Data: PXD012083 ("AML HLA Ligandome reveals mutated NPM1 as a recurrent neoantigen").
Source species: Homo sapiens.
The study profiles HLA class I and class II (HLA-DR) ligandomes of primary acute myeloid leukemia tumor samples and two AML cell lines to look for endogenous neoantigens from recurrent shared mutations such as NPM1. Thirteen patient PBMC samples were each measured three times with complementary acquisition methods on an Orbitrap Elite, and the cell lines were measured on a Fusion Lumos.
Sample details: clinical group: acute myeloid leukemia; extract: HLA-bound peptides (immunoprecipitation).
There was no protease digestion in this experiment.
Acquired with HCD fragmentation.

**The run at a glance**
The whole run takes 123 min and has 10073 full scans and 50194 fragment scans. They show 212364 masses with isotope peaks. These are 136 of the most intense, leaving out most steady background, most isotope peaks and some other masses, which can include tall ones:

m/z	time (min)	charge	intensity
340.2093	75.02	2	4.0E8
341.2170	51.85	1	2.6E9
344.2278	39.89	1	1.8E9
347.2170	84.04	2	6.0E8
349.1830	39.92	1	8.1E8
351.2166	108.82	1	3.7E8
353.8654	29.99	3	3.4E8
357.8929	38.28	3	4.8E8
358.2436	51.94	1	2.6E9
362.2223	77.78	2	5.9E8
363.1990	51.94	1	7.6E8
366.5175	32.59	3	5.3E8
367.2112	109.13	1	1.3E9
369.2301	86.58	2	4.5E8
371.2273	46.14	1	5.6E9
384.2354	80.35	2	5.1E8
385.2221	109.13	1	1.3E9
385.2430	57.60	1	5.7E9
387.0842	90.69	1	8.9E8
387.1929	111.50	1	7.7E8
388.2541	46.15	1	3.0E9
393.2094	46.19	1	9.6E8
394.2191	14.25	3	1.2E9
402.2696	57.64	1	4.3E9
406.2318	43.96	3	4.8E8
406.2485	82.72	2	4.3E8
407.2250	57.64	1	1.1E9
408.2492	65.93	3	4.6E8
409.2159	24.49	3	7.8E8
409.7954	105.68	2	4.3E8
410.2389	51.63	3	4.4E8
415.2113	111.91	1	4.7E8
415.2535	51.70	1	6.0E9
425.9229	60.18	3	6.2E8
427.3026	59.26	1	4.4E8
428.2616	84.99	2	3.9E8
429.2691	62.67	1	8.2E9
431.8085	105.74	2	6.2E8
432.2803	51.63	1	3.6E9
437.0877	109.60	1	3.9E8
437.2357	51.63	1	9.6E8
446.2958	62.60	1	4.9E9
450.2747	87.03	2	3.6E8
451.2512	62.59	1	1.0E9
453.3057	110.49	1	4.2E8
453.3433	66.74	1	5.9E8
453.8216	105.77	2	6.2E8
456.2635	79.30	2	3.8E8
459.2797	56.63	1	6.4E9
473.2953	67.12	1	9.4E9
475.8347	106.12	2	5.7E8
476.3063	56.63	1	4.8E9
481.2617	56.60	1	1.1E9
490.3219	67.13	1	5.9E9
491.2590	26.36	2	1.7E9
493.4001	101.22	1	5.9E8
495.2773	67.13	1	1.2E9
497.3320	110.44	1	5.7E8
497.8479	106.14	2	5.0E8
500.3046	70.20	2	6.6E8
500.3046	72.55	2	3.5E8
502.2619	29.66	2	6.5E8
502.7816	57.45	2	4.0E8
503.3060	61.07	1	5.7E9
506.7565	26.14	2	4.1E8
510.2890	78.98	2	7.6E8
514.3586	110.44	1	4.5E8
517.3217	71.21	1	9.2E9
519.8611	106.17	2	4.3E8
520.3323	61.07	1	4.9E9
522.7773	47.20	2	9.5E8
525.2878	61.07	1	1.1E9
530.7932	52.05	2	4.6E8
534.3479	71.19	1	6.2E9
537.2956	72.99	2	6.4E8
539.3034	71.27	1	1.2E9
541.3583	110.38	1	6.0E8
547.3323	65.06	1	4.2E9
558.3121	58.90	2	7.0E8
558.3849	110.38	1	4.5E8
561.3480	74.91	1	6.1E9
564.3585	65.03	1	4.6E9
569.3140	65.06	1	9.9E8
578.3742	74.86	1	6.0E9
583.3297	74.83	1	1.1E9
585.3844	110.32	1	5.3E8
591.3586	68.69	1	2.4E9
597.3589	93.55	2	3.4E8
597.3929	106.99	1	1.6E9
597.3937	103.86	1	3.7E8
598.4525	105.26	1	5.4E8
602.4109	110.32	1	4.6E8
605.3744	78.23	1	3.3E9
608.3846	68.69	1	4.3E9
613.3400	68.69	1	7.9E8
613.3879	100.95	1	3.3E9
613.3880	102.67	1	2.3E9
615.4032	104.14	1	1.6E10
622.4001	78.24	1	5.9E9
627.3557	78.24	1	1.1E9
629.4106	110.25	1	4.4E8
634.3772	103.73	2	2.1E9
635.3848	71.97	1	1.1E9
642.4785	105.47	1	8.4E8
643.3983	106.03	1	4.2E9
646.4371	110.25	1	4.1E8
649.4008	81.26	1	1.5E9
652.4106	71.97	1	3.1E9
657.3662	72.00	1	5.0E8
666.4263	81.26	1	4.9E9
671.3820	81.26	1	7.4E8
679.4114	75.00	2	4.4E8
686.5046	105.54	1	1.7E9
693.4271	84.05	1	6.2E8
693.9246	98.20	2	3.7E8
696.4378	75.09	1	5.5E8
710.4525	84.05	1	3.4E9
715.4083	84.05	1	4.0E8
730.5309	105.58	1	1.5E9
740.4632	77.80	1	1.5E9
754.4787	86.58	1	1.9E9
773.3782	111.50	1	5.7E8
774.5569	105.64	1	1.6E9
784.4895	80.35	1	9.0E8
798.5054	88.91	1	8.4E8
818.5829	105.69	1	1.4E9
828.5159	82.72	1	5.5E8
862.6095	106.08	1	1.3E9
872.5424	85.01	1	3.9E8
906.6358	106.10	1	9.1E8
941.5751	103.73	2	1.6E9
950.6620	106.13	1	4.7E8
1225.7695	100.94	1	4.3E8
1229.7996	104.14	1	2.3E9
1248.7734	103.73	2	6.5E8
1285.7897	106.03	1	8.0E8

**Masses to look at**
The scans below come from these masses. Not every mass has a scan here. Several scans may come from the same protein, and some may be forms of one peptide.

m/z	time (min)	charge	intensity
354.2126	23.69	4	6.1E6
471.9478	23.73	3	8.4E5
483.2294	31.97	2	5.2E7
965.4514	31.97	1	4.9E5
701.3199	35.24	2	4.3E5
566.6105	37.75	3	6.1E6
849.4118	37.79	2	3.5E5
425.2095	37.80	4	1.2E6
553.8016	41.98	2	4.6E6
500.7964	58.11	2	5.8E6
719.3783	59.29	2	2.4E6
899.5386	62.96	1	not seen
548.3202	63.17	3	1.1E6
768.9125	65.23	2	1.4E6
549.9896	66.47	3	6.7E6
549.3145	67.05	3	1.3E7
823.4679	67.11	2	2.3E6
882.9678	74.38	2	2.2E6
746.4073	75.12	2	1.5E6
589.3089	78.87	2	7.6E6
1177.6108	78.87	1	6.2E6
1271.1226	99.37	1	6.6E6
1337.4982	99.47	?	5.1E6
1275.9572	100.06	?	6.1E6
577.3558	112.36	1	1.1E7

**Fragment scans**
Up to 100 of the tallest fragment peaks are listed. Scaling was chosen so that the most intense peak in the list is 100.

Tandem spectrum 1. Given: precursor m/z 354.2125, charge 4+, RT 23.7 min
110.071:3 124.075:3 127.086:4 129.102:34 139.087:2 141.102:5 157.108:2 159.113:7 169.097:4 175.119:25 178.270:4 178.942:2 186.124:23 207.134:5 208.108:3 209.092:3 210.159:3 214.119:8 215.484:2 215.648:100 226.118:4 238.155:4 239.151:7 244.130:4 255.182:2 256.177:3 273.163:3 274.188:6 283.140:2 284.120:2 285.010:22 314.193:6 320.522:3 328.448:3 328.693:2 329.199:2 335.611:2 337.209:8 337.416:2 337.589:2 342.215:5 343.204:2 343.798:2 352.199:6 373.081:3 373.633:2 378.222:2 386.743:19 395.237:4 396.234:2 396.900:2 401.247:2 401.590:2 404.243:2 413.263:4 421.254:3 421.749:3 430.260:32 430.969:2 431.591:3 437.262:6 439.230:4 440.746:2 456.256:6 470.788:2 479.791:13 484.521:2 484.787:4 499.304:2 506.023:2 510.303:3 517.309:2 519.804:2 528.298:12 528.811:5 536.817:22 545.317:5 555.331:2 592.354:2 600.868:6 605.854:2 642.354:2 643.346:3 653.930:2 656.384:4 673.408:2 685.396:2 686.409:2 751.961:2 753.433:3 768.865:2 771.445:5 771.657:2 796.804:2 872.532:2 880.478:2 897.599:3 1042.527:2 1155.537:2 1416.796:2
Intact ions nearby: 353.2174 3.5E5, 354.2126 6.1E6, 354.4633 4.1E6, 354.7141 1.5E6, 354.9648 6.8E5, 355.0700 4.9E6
Leading candidate: NVKNVSVKDVRR
Est. probability: 99%
Close rivals: none
Source protein: Elongation factor 1-alpha 1 (EEF1A1, P68104)
Ion assignments: [(157.11, "y(1)-H2O"), (175.12, "y(1)"), (186.12, "a(2)"), (207.13, "y(3)-NH3 2+"), (214.12, "b(2)"), (215.65, "y(3) 2+"), (244.13, "KD internal"), (256.18, "VR internal"), (273.16, "y(4) 2+"), (314.19, "y(2)-NH3"), (328.69, "y(5)-NH3 2+"), (337.21, "y(5) 2+"), (342.22, "b(3)"), (386.74, "y(6) 2+"), (413.26, "y(3)-NH3"), (421.25, "y(7)-H2O 2+"), (421.75, "y(7)-NH3 2+"), (430.26, "y(7) 2+"), (439.23, "b(4)-NH3"), (456.26, "b(4)"), (470.79, "y(8)-H2O 2+"), (479.79, "y(8) 2+"), (528.30, "y(4)-NH3"), (536.82, "y(9) 2+"), (545.32, "y(4)"), (555.33, "b(5)"), (592.35, "y(10)-NH3 2+"), (600.87, "y(10) 2+"), (642.35, "b(6)"), (656.38, "y(5)-NH3"), (673.41, "y(5)")]

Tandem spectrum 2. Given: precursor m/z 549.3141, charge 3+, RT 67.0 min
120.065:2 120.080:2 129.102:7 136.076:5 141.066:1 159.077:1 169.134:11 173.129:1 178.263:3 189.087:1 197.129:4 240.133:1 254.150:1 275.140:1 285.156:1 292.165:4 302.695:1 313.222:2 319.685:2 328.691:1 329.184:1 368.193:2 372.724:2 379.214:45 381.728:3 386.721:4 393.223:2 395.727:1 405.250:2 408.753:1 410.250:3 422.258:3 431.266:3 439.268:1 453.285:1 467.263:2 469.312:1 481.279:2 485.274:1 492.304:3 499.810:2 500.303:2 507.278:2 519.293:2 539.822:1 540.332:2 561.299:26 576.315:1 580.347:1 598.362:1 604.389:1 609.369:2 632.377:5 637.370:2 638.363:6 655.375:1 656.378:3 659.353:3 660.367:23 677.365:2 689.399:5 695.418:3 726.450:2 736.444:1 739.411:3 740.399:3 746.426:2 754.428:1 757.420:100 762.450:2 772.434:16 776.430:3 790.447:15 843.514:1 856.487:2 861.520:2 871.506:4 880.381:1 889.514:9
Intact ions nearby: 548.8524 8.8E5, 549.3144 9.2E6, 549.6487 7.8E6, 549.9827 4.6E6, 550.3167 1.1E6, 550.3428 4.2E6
Leading candidate: YKIGGIGTVPVGRVET
Est. probability: 99%
Close rivals: none
Source protein: Elongation factor 1-alpha 1 (EEF1A1, P68104) (or a close relative)
Ion assignments: [(120.07, "y(1)"), (136.08, "imm(Y)"), (141.07, "GT-H2O internal"), (159.08, "GT internal"), (169.13, "VP-CO internal"), (197.13, "VP internal"), (254.15, "PVG internal"), (275.14, "b(2)-NH3"), (285.16, "GGIG internal"), (292.17, "b(2)"), (329.18, "GIGT internal"), (379.21, "y(7) 2+"), (386.72, "b(8)-H2O 2+"), (395.73, "b(8) 2+"), (405.25, "b(3)"), (410.25, "PVGR internal"), (485.27, "b(10)-NH3 2+"), (519.29, "b(5)"), (561.30, "y(5)"), (632.38, "b(6)"), (638.36, "PVGRVE internal"), (660.37, "y(6)"), (689.40, "b(7)"), (739.41, "y(7)-H2O"), (740.40, "y(7)-NH3"), (757.42, "y(7)"), (762.45, "a(8)"), (772.43, "b(8)-H2O"), (790.45, "b(8)"), (856.49, "y(8)"), (861.52, "a(9)"), (871.51, "b(9)-H2O"), (889.51, "b(9)")]

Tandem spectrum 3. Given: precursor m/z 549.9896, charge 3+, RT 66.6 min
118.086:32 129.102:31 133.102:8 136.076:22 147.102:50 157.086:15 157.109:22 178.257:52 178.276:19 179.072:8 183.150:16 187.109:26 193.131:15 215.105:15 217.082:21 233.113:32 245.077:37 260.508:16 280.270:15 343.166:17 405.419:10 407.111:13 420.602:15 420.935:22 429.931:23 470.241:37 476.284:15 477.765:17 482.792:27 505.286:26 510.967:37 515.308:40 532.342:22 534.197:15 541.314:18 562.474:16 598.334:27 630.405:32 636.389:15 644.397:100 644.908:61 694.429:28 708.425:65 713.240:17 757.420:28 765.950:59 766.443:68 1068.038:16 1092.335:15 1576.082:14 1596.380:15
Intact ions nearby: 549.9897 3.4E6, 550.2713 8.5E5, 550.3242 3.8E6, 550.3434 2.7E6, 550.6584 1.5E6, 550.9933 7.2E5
Leading candidate: RPTDKPLRLPLQDV
Est. probability: 90%
Close rivals: none
Source protein: Elongation factor 1-alpha 1 (EEF1A1, P68104) (or a close relative)
Ion assignments: [(118.09, "y(1)"), (215.11, "y(2)-H2O"), (233.11, "y(2)"), (343.17, "y(3)-H2O"), (470.24, "b(4)"), (482.79, "b(8) 2+"), (598.33, "b(5)"), (644.40, "b(11) 2+"), (708.43, "b(12) 2+"), (757.42, "b(13)-NH3 2+"), (765.95, "b(13) 2+")]

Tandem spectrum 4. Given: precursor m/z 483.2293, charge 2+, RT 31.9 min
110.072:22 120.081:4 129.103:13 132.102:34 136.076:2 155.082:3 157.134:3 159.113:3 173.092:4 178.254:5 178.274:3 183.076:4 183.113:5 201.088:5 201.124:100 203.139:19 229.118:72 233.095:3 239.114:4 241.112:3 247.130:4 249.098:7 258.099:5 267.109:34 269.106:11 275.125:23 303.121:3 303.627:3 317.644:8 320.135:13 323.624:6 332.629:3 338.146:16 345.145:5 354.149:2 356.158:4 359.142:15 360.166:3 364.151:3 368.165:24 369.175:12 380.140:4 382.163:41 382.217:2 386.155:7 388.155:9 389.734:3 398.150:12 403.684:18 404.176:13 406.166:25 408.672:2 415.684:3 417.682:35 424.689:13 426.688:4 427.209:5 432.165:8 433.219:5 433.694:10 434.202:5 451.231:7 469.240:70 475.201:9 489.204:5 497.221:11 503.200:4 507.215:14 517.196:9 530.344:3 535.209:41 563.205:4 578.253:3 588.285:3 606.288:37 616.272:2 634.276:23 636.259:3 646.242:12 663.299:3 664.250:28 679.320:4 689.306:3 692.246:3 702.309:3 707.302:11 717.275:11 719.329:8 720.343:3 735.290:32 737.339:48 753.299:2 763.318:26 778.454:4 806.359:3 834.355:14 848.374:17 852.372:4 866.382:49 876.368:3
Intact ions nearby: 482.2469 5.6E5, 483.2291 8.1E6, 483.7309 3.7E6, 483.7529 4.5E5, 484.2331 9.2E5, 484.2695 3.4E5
Leading candidate: VEMHHEAL
Est. probability: 99%
Close rivals: none
Source protein: Elongation factor 1-alpha 1 (EEF1A1, P68104) (or a close relative)
Ion assignments: [(110.07, "imm(H)"), (132.10, "y(1)"), (173.09, "EA-CO internal"), (183.08, "EA-H2O internal"), (201.09, "EA internal"), (201.12, "a(2)"), (203.14, "y(2)"), (229.12, "b(2)"), (239.11, "HE-CO internal"), (241.11, "MH-CO internal"), (247.13, "HH-CO internal"), (249.10, "HE-H2O internal"), (267.11, "HE internal"), (269.11, "MH internal"), (275.13, "HH internal"), (317.64, "b(5) 2+"), (320.14, "HEA-H2O internal"), (338.15, "HEA internal"), (369.18, "y(6) 2+"), (380.14, "EMH-H2O internal"), (382.16, "b(6) 2+"), (398.15, "EMH internal"), (406.17, "MHH internal"), (408.67, "b(7)-H2O 2+"), (417.68, "b(7) 2+"), (424.69, "y(7)-H2O 2+"), (433.69, "y(7) 2+"), (451.23, "y(4)-H2O"), (469.24, "y(4)"), (475.20, "HHEA internal"), (497.22, "b(4)"), (535.21, "EMHH internal"), (588.29, "y(5)-H2O"), (616.27, "b(5)-H2O"), (634.28, "b(5)"), (719.33, "y(6)-H2O"), (737.34, "y(6)"), (763.32, "b(6)"), (806.36, "a(7)"), (834.36, "b(7)"), (848.37, "y(7)-H2O"), (866.38, "y(7)")]

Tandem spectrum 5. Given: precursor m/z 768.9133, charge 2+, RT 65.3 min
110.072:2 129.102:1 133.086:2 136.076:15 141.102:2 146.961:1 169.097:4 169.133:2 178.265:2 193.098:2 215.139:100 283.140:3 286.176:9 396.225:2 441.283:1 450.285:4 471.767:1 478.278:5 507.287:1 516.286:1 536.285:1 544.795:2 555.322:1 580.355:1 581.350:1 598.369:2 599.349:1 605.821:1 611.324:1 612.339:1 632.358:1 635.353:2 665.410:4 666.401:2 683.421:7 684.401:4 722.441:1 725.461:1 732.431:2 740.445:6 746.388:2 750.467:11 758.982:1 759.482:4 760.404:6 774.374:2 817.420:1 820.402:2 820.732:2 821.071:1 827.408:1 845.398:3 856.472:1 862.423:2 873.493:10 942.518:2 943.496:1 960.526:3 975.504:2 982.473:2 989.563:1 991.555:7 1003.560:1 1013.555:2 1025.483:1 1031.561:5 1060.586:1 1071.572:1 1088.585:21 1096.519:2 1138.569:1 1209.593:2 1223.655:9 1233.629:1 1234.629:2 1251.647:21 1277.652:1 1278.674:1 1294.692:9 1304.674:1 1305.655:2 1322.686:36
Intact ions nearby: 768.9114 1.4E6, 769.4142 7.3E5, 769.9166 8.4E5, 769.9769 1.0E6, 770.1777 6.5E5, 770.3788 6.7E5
Leading candidate: ILNHPGQISAGYAPV
Est. probability: 99%
Close rivals: none
Source protein: Elongation factor 1-alpha 1 (EEF1A1, P68104) (or a close relative)
Ion assignments: [(110.07, "imm(H)"), (136.08, "imm(Y)"), (141.10, "AP-CO internal"), (169.10, "AP internal"), (215.14, "y(2)"), (283.14, "PGQ internal"), (286.18, "y(3)"), (396.23, "PGQI internal"), (450.29, "a(4)"), (478.28, "b(4)"), (516.29, "b(10) 2+"), (536.29, "b(11)-NH3 2+"), (544.80, "b(11) 2+"), (632.36, "b(6)"), (760.40, "b(7)"), (856.47, "b(8)-NH3"), (873.49, "b(8)"), (942.52, "b(9)-H2O"), (943.50, "b(9)-NH3"), (960.53, "b(9)"), (1013.56, "b(10)-H2O"), (1031.56, "b(10)"), (1060.59, "a(11)"), (1088.59, "b(11)"), (1223.66, "a(12)"), (1233.63, "b(12)-H2O"), (1234.63, "b(12)-NH3"), (1251.65, "b(12)"), (1294.69, "a(13)"), (1304.67, "b(13)-H2O"), (1305.66, "b(13)-NH3"), (1322.69, "b(13)")]

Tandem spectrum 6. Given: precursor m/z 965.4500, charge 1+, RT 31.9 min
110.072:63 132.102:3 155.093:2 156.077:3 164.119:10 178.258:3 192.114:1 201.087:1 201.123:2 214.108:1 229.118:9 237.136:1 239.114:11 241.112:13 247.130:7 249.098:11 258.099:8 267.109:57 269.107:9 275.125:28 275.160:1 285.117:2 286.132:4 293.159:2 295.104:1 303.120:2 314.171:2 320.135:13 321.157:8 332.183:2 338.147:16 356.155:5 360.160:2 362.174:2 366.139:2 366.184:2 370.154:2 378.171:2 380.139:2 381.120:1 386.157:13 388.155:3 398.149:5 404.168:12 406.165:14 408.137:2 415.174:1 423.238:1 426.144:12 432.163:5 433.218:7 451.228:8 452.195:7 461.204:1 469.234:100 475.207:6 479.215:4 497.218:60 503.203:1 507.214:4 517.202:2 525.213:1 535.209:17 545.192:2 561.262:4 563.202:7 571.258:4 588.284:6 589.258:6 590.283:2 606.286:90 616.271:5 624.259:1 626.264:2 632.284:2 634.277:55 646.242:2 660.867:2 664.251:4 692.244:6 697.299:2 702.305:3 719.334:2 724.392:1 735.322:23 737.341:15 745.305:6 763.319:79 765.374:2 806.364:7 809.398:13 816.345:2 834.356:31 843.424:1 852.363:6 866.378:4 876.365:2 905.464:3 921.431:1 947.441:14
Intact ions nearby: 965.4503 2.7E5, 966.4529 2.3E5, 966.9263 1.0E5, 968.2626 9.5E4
Same neutral mass as scan 4, in a different charge state and at about the same time. The peaks in common include scan 4's b(2), b(4), b(5), b(6), b(7), y(1), y(6) and y(7).
Leading candidate: VEMHHEAL
Est. probability: 99%
Close rivals: none
Source protein: Elongation factor 1-alpha 1 (EEF1A1, P68104) (or a close relative)
Ion assignments: [(110.07, "imm(H)"), (132.10, "y(1)"), (201.09, "EA internal"), (201.12, "a(2)"), (229.12, "b(2)"), (239.11, "HE-CO internal"), (241.11, "MH-CO internal"), (247.13, "HH-CO internal"), (249.10, "HE-H2O internal"), (267.11, "HE internal"), (269.11, "MH internal"), (275.13, "HH internal"), (314.17, "y(3)-H2O"), (320.14, "HEA-H2O internal"), (332.18, "y(3)"), (338.15, "HEA internal"), (360.16, "b(3)"), (380.14, "EMH-H2O internal"), (386.16, "HHE-H2O internal"), (398.15, "EMH internal"), (404.17, "HHE internal"), (406.17, "MHH internal"), (451.23, "y(4)-H2O"), (475.21, "HHEA internal"), (497.22, "b(4)"), (535.21, "EMHH internal"), (588.28, "y(5)-H2O"), (616.27, "b(5)-H2O"), (634.28, "b(5)"), (719.33, "y(6)-H2O"), (735.32, "a(6)"), (737.34, "y(6)"), (745.31, "b(6)-H2O"), (763.32, "b(6)"), (806.36, "a(7)"), (816.35, "b(7)-H2O"), (834.36, "b(7)"), (866.38, "y(7)"), (947.44, "precursor-H2O")]

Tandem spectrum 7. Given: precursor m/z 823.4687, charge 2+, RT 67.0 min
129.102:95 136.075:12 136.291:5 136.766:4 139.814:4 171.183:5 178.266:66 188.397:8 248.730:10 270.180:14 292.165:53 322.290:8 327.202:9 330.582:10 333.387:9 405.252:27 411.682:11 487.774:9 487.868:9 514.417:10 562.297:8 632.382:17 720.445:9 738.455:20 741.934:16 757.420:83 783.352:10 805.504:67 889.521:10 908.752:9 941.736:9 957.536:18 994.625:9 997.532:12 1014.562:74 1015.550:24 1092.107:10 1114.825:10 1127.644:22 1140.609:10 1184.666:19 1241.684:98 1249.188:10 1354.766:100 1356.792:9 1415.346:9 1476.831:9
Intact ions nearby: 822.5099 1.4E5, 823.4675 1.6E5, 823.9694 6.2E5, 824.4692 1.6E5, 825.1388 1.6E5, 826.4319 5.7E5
The same neutral mass as scan 2, at another charge and at about the same time. The peaks in common include scan 2's b(2), b(3), b(6), b(9) and y(7).
Leading candidate: YKIGGIGTVPVGRVET
Est. probability: 99%
Close rivals: none
Source protein: Elongation factor 1-alpha 1 (EEF1A1, P68104) (or a close relative)
Ion assignments: [(136.08, "imm(Y)"), (292.17, "b(2)"), (405.25, "b(3)"), (632.38, "b(6)"), (741.93, "y(15) 2+"), (757.42, "y(7)"), (889.52, "b(9)"), (957.54, "y(9)"), (997.53, "y(10)-NH3"), (1014.56, "y(10)"), (1127.64, "y(11)"), (1184.67, "y(12)"), (1241.68, "y(13)"), (1354.77, "y(14)")]

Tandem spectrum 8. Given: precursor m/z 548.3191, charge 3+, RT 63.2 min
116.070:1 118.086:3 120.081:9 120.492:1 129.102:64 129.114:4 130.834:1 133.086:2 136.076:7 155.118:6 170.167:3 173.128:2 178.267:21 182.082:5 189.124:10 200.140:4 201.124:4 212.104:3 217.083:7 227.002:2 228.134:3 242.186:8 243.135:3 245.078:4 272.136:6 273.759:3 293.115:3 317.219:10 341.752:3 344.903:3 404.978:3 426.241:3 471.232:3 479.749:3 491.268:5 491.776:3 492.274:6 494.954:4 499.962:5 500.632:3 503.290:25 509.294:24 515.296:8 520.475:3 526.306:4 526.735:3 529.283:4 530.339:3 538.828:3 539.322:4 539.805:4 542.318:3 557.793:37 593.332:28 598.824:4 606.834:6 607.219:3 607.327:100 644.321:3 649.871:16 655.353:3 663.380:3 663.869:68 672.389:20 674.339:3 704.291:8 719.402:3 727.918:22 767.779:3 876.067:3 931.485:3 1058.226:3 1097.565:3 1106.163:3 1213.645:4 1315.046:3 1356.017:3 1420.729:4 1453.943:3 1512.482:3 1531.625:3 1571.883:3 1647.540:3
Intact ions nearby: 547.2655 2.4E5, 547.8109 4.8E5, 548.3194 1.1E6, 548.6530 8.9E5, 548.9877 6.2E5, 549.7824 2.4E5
Leading candidate: RDMRQTVAVGVIKAV
Est. probability: 98%
Close rivals: none
Source protein: Elongation factor 1-alpha 1 (EEF1A1, P68104) (or a close relative)
Ion assignments: [(118.09, "y(1)"), (129.11, "a(1)"), (173.13, "TV-CO internal"), (189.12, "y(2)"), (200.14, "KA internal"), (201.12, "TV internal"), (228.13, "AVG internal"), (242.19, "IK internal"), (272.14, "b(2)"), (317.22, "y(3)"), (471.23, "b(8)-NH3 2+"), (479.75, "b(8) 2+"), (529.28, "b(9) 2+"), (542.32, "precursor-H2O 3+"), (557.79, "b(10) 2+"), (607.33, "b(11) 2+"), (655.35, "b(12)-NH3 2+"), (663.87, "b(12) 2+"), (719.40, "b(13)-NH3 2+"), (727.92, "b(13) 2+"), (1213.65, "b(11)")]

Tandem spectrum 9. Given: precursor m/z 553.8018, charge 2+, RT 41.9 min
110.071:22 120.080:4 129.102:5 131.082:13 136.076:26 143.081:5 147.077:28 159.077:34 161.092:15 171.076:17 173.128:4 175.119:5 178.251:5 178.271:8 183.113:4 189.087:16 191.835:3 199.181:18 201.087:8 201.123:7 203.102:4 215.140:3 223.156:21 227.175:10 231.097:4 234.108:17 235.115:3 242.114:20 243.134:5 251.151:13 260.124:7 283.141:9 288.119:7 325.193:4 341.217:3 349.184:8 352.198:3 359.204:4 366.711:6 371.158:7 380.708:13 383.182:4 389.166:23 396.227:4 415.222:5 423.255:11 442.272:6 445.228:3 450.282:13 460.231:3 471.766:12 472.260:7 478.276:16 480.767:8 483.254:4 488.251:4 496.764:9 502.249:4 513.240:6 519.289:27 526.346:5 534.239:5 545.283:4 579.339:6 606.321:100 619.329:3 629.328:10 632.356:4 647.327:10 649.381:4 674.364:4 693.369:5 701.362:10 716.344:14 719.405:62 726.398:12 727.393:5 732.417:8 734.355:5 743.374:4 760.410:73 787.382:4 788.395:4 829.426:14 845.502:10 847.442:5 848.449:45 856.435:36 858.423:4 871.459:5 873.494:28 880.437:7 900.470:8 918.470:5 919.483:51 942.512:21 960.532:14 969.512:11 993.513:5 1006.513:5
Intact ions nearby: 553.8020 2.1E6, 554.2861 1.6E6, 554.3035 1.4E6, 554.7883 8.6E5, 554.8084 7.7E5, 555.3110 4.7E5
Compared with scan 5, the neutral mass is about 430.22 Da lighter. Recurring here: that scan's b(4), b(6), b(7), b(8) and b(9).
Leading candidate: ILNHPGQISAG
Est. probability: 98%
Close rivals: none
Source protein: Elongation factor 1-alpha 1 (EEF1A1, P68104) (or a close relative)
Ion assignments: [(110.07, "imm(H)"), (147.08, "y(2)"), (199.18, "a(2)"), (227.18, "b(2)"), (234.11, "y(3)"), (283.14, "PGQ internal"), (341.22, "b(3)"), (380.71, "b(7) 2+"), (396.23, "PGQI internal"), (450.28, "a(4)"), (471.77, "b(9)-H2O 2+"), (478.28, "b(4)"), (480.77, "b(9) 2+"), (483.25, "PGQIS internal"), (488.25, "y(10)-H2O 2+"), (545.28, "precursor-NH3 2+"), (629.33, "y(7)"), (632.36, "b(6)"), (732.42, "a(7)"), (760.41, "b(7)"), (845.50, "a(8)"), (873.49, "b(8)"), (880.44, "y(9)"), (942.51, "b(9)-H2O"), (960.53, "b(9)"), (993.51, "y(10)")]

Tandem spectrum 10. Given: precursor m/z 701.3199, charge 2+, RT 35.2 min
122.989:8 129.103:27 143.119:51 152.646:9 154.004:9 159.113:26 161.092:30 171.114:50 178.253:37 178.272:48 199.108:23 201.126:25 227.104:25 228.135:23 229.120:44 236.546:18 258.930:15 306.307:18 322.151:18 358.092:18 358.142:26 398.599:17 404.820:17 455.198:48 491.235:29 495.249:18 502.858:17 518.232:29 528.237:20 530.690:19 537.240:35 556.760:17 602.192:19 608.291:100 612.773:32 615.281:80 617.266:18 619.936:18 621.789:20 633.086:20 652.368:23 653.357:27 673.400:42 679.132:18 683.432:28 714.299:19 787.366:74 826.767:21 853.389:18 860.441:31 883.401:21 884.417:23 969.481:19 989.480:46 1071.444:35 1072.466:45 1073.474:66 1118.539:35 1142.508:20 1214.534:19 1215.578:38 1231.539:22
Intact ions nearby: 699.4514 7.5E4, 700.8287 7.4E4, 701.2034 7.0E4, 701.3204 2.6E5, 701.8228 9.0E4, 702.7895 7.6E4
Leading candidate: VAGDSKNDPPMEAA
Est. probability: 99%
Close rivals: none
Source protein: Elongation factor 1-alpha 1 (EEF1A1, P68104) (or a close relative)
Ion assignments: [(143.12, "a(2)"), (161.09, "y(2)"), (171.11, "b(2)"), (228.14, "b(3)"), (358.14, "PME internal"), (455.20, "PPME internal"), (491.24, "b(10) 2+"), (518.23, "y(5)"), (556.76, "b(11) 2+"), (612.77, "b(12)-NH3 2+"), (615.28, "y(6)"), (787.37, "b(8)"), (884.42, "b(9)"), (1231.54, "y(12)")]

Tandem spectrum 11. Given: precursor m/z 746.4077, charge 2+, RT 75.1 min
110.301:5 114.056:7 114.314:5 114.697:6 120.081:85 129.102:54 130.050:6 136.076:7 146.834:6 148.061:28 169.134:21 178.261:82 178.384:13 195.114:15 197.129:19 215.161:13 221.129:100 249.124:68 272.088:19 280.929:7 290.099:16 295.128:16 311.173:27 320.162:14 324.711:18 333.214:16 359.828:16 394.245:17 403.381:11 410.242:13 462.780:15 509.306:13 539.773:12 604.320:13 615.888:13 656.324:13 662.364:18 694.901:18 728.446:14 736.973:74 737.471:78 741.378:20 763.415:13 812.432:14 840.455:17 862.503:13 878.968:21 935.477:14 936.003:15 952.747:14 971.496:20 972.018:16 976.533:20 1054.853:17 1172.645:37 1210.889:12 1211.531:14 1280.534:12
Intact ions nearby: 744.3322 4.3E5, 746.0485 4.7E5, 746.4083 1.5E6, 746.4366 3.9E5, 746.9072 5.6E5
Leading candidate: TFAPVNVTTEVKSV
Est. probability: 99%
Close rivals: none
Source protein: Elongation factor 1-alpha 1 (EEF1A1, P68104) (or a close relative)
Ion assignments: [(120.08, "imm(F)"), (221.13, "a(2)"), (249.12, "b(2)"), (311.17, "PVN internal"), (320.16, "b(3)"), (333.21, "y(3)"), (410.24, "PVNV internal"), (662.36, "y(6)"), (763.42, "y(7)"), (812.43, "b(8)-H2O"), (862.50, "y(8)"), (976.53, "y(9)"), (1172.65, "y(11)")]

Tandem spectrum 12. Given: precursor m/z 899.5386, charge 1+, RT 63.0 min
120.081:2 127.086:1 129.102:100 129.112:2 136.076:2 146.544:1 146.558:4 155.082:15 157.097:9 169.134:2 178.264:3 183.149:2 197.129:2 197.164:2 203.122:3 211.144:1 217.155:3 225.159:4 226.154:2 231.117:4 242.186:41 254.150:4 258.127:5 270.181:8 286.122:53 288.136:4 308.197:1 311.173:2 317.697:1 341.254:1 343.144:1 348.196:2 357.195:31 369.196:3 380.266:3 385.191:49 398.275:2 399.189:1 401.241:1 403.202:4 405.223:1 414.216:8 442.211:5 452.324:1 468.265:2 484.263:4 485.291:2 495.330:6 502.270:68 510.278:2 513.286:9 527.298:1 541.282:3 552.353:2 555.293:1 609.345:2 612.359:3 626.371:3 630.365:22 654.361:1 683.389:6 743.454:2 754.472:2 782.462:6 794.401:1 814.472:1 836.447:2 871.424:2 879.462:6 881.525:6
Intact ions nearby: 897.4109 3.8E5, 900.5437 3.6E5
Leading candidate: GVLKPGMVV
Est. probability: 99%
Close rivals: none
Source protein: Elongation factor 1-alpha 1 (EEF1A1, P68104) (or a close relative)
Ion assignments: [(127.09, "PG-CO internal"), (129.10, "a(2)"), (155.08, "PG internal"), (157.10, "b(2)"), (203.12, "MV-CO internal"), (217.16, "y(2)"), (226.15, "KP internal"), (231.12, "MV internal"), (242.19, "a(3)"), (270.18, "b(3)"), (286.12, "PGM internal"), (288.14, "GMV internal"), (341.25, "VLK internal"), (348.20, "y(3)"), (380.27, "b(4)-H2O"), (385.19, "PGMV internal"), (398.28, "b(4)"), (405.22, "y(4)"), (414.22, "KPGM internal"), (495.33, "b(5)"), (502.27, "y(5)"), (552.35, "b(6)"), (630.37, "y(6)"), (683.39, "b(7)"), (743.45, "y(7)"), (782.46, "b(8)"), (881.53, "precursor-H2O")]

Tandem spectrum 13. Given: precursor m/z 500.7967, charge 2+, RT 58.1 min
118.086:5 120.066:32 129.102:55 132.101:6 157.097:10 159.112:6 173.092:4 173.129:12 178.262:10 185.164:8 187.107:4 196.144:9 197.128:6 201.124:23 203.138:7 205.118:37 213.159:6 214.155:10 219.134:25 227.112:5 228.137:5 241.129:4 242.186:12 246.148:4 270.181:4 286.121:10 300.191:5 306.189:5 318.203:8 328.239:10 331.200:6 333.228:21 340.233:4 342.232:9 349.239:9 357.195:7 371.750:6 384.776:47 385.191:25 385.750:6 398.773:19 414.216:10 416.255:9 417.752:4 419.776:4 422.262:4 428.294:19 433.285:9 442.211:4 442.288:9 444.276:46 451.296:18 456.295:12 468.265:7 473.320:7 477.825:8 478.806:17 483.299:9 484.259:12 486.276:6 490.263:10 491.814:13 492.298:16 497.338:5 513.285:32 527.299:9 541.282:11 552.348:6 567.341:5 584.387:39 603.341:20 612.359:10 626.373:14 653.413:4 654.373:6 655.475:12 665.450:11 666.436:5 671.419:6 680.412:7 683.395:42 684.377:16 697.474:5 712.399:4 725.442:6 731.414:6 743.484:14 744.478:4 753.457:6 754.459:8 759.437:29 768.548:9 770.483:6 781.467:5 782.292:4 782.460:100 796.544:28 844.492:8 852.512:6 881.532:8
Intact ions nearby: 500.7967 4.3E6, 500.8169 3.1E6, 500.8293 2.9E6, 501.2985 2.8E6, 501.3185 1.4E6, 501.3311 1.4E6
Relative to scan 12, this peptide measures about 101.05 Da heavier. The peaks in common include scan 12's b(2), b(3), b(6), b(7) and b(8). Shifted by that mass: scan 12's y(2) to 318.20 (y(3) here), y(6) to 731.41 (y(7) here), y(7) to 844.49 (y(8) here).
Leading candidate: GVLKPGMVVT
Est. probability: 99%
Close rivals: none
Source protein: Elongation factor 1-alpha 1 (EEF1A1, P68104) (or a close relative)
Ion assignments: [(120.07, "y(1)"), (129.10, "a(2)"), (157.10, "b(2)"), (201.12, "y(2)-H2O"), (219.13, "y(2)"), (242.19, "a(3)"), (270.18, "b(3)"), (286.12, "PGM internal"), (300.19, "y(3)-H2O"), (318.20, "y(3)"), (385.19, "PGMV internal"), (414.22, "KPGM internal"), (484.26, "PGMVV internal"), (552.35, "b(6)"), (683.40, "b(7)"), (731.41, "y(7)"), (782.46, "b(8)"), (844.49, "y(8)"), (881.53, "b(9)")]

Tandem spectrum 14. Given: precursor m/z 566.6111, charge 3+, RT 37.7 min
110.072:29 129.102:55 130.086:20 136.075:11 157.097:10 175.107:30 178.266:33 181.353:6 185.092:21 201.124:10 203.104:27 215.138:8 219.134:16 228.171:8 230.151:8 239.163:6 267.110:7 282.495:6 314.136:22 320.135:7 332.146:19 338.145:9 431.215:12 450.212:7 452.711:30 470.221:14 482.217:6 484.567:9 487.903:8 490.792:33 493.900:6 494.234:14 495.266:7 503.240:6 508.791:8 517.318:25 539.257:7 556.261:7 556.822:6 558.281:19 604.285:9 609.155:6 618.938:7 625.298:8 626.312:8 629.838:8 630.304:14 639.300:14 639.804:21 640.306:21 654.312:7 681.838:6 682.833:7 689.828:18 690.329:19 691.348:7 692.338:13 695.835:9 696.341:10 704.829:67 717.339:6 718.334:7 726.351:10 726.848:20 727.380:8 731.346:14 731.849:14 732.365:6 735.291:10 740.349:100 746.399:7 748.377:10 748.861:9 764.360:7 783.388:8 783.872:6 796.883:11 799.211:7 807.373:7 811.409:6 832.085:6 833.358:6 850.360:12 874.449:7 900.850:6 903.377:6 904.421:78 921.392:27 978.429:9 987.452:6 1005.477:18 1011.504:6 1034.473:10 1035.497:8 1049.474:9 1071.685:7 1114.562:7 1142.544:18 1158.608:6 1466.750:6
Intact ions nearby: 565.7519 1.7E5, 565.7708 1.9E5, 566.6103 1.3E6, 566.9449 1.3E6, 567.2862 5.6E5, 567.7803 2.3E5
Leading candidate: TTEVKSVEMHHEALS
Est. probability: 99%
Close rivals: none
Source protein: Elongation factor 1-alpha 1 (EEF1A1, P68104) (or a close relative)
Ion assignments: [(110.07, "imm(H)"), (175.11, "a(2)"), (185.09, "b(2)-H2O"), (201.12, "y(2)-H2O"), (203.10, "b(2)"), (219.13, "y(2)"), (314.14, "b(3)-H2O"), (320.14, "HEA-H2O internal"), (332.15, "b(3)"), (338.15, "HEA internal"), (431.22, "b(4)"), (503.24, "b(9) 2+"), (625.30, "y(11)-H2O 2+"), (640.31, "b(11) 2+"), (695.84, "b(12)-H2O 2+"), (696.34, "b(12)-H2O 2+ isotope"), (704.83, "b(12) 2+"), (731.35, "b(13)-H2O 2+"), (731.85, "b(13)-NH3 2+"), (740.35, "b(13) 2+"), (748.38, "y(13) 2+"), (796.88, "b(14) 2+"), (874.45, "b(8)"), (1005.48, "b(9)"), (1034.47, "y(9)-H2O"), (1114.56, "a(10)"), (1142.54, "b(10)")]

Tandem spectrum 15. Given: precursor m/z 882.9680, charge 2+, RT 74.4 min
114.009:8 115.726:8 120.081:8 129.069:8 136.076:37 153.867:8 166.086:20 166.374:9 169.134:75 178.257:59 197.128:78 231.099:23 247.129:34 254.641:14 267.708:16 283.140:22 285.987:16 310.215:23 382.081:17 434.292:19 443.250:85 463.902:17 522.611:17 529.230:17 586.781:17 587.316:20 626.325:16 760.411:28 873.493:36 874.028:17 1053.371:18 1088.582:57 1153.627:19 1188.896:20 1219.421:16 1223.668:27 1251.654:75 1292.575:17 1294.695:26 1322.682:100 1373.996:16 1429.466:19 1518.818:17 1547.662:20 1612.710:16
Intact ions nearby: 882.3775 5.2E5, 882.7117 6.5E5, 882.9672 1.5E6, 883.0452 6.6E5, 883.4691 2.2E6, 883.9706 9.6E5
Against scan 5, this peptide measures about 228.11 Da heavier. Recurring here: that scan's b(7), b(8), b(11), b(12) and b(13). Moved by the same mass: that scan's y(2) to 443.25 (y(4) here).
Leading candidate: ILNHPGQISAGYAPVLD
Est. probability: 90%
Close rivals: none
Source protein: Elongation factor 1-alpha 1 (EEF1A1, P68104) (or a close relative)
Ion assignments: [(136.08, "imm(Y)"), (247.13, "y(2)"), (283.14, "PGQ internal"), (310.22, "PVL internal"), (443.25, "y(4)"), (626.33, "b(12) 2+"), (760.41, "b(7)"), (873.49, "b(8)"), (1088.58, "b(11)"), (1251.65, "b(12)"), (1294.70, "a(13)"), (1322.68, "b(13)"), (1518.82, "b(15)")]

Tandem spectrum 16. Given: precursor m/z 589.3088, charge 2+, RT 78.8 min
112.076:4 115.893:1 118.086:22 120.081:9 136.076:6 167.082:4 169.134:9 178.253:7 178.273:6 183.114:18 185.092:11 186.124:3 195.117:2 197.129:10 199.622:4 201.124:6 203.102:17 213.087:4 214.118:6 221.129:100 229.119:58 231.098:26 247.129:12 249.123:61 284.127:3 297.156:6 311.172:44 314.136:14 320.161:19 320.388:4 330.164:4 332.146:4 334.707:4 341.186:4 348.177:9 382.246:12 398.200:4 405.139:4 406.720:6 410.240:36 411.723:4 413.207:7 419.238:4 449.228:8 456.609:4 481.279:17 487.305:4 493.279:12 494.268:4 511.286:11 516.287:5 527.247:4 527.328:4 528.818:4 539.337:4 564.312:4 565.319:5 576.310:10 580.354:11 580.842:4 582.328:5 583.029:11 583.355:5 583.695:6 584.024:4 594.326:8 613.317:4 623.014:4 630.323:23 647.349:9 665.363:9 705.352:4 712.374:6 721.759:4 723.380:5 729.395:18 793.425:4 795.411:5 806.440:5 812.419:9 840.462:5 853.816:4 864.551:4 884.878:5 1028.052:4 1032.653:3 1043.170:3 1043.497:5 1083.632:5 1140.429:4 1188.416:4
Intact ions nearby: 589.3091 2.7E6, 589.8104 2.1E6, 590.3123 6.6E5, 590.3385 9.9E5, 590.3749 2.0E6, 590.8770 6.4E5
Compared with scan 11, this peptide measures about 314.20 Da lighter. The peaks in common include that scan's b(2) and b(3). Moved by the same mass: scan 11's y(7) to 449.23 (y(4) here).
Leading candidate: TFAPVNVTTEV
Est. probability: 99%
Close rivals: none
Source protein: Elongation factor 1-alpha 1 (EEF1A1, P68104) (or a close relative)
Ion assignments: [(118.09, "y(1)"), (120.08, "imm(F)"), (169.13, "PV-CO internal"), (183.11, "VT-H2O internal"), (185.09, "TT-H2O internal"), (186.12, "VN-CO internal"), (197.13, "PV internal"), (201.12, "VT internal"), (203.10, "TT internal"), (213.09, "TE-H2O internal"), (214.12, "VN internal"), (221.13, "a(2)"), (229.12, "y(2)-H2O"), (231.10, "TE internal"), (247.13, "y(2)"), (249.12, "b(2)"), (311.17, "PVN internal"), (314.14, "TTE-H2O internal"), (320.16, "b(3)"), (330.16, "y(3)-H2O"), (332.15, "TTE internal"), (348.18, "y(3)"), (410.24, "PVNV internal"), (449.23, "y(4)"), (511.29, "PVNVT internal"), (516.29, "b(5)"), (630.32, "b(6)"), (712.37, "b(7)-NH3"), (729.40, "b(7)"), (1043.50, "b(10)-NH3")]

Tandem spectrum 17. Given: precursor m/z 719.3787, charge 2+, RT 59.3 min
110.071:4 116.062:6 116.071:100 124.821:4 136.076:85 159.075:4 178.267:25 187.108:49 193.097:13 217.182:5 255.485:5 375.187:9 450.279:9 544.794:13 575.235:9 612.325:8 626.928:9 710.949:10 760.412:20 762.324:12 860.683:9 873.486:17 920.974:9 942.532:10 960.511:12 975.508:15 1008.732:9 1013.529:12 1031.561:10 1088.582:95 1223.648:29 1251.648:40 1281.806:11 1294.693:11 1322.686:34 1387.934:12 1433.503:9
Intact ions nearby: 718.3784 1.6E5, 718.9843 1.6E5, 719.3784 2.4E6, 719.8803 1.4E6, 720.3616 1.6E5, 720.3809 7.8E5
Compared with scan 5, the neutral mass is about 99.07 Da lighter. Shared peaks include that scan's b(7), b(8), b(9), b(10), b(11), b(11) 2+, b(12) and b(13). Shifted by that mass: that scan's y(2) to 116.07 (y(1) here), y(3) to 187.11 (y(2) here).
Leading candidate: ILNHPGQISAGYAP
Est. probability: 99%
Close rivals: none
Source protein: Elongation factor 1-alpha 1 (EEF1A1, P68104) (or a close relative)
Ion assignments: [(110.07, "imm(H)"), (116.07, "y(1)"), (136.08, "imm(Y)"), (159.08, "SA internal"), (187.11, "y(2)"), (544.79, "b(11) 2+"), (760.41, "b(7)"), (873.49, "b(8)"), (942.53, "b(9)-H2O"), (960.51, "b(9)"), (1031.56, "b(10)"), (1088.58, "b(11)"), (1223.65, "a(12)"), (1251.65, "b(12)"), (1294.69, "a(13)"), (1322.69, "b(13)")]

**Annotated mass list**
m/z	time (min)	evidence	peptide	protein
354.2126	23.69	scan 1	NVKNVSVKDVRR	EEF1A1
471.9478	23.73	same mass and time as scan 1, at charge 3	NVKNVSVKDVRR	EEF1A1
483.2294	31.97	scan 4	VEMHHEAL	EEF1A1 (or a close relative)
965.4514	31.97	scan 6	VEMHHEAL	EEF1A1 (or a close relative)
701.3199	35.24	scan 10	VAGDSKNDPPMEAA	EEF1A1 (or a close relative)
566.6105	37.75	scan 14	TTEVKSVEMHHEALS	EEF1A1 (or a close relative)
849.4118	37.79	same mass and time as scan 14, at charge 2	TTEVKSVEMHHEALS	EEF1A1 (or a close relative)
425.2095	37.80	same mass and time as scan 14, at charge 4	TTEVKSVEMHHEALS	EEF1A1 (or a close relative)
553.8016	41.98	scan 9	ILNHPGQISAG	EEF1A1 (or a close relative)
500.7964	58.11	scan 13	GVLKPGMVVT	EEF1A1 (or a close relative)
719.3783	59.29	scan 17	ILNHPGQISAGYAP	EEF1A1 (or a close relative)
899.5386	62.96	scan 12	GVLKPGMVV	EEF1A1 (or a close relative)
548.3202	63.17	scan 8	RDMRQTVAVGVIKAV	EEF1A1 (or a close relative)
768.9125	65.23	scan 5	ILNHPGQISAGYAPV	EEF1A1 (or a close relative)
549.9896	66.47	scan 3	RPTDKPLRLPLQDV	EEF1A1 (or a close relative)
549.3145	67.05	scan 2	YKIGGIGTVPVGRVET	EEF1A1 (or a close relative)
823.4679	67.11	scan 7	YKIGGIGTVPVGRVET	EEF1A1 (or a close relative)
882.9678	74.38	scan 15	ILNHPGQISAGYAPVLD	EEF1A1 (or a close relative)
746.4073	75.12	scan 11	TFAPVNVTTEVKSV	EEF1A1 (or a close relative)
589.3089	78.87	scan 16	TFAPVNVTTEV	EEF1A1 (or a close relative)
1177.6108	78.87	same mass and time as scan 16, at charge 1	TFAPVNVTTEV	EEF1A1 (or a close relative)
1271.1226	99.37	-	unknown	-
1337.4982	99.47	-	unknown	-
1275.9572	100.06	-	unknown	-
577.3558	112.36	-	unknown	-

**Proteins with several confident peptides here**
- Scans 1, 2, 3, 4, 5, 6, 7, 8, 9, 10, 11, 12, 13, 14, 15, 16 and 17: 15 peptides of Elongation factor 1-alpha 1 (EEF1A1, P68104). These scans cover residues 240-300, 311-322, 325-338, 346-362 and 427-441 of its 462 residues. 14 of the peptides could also come from a close relative.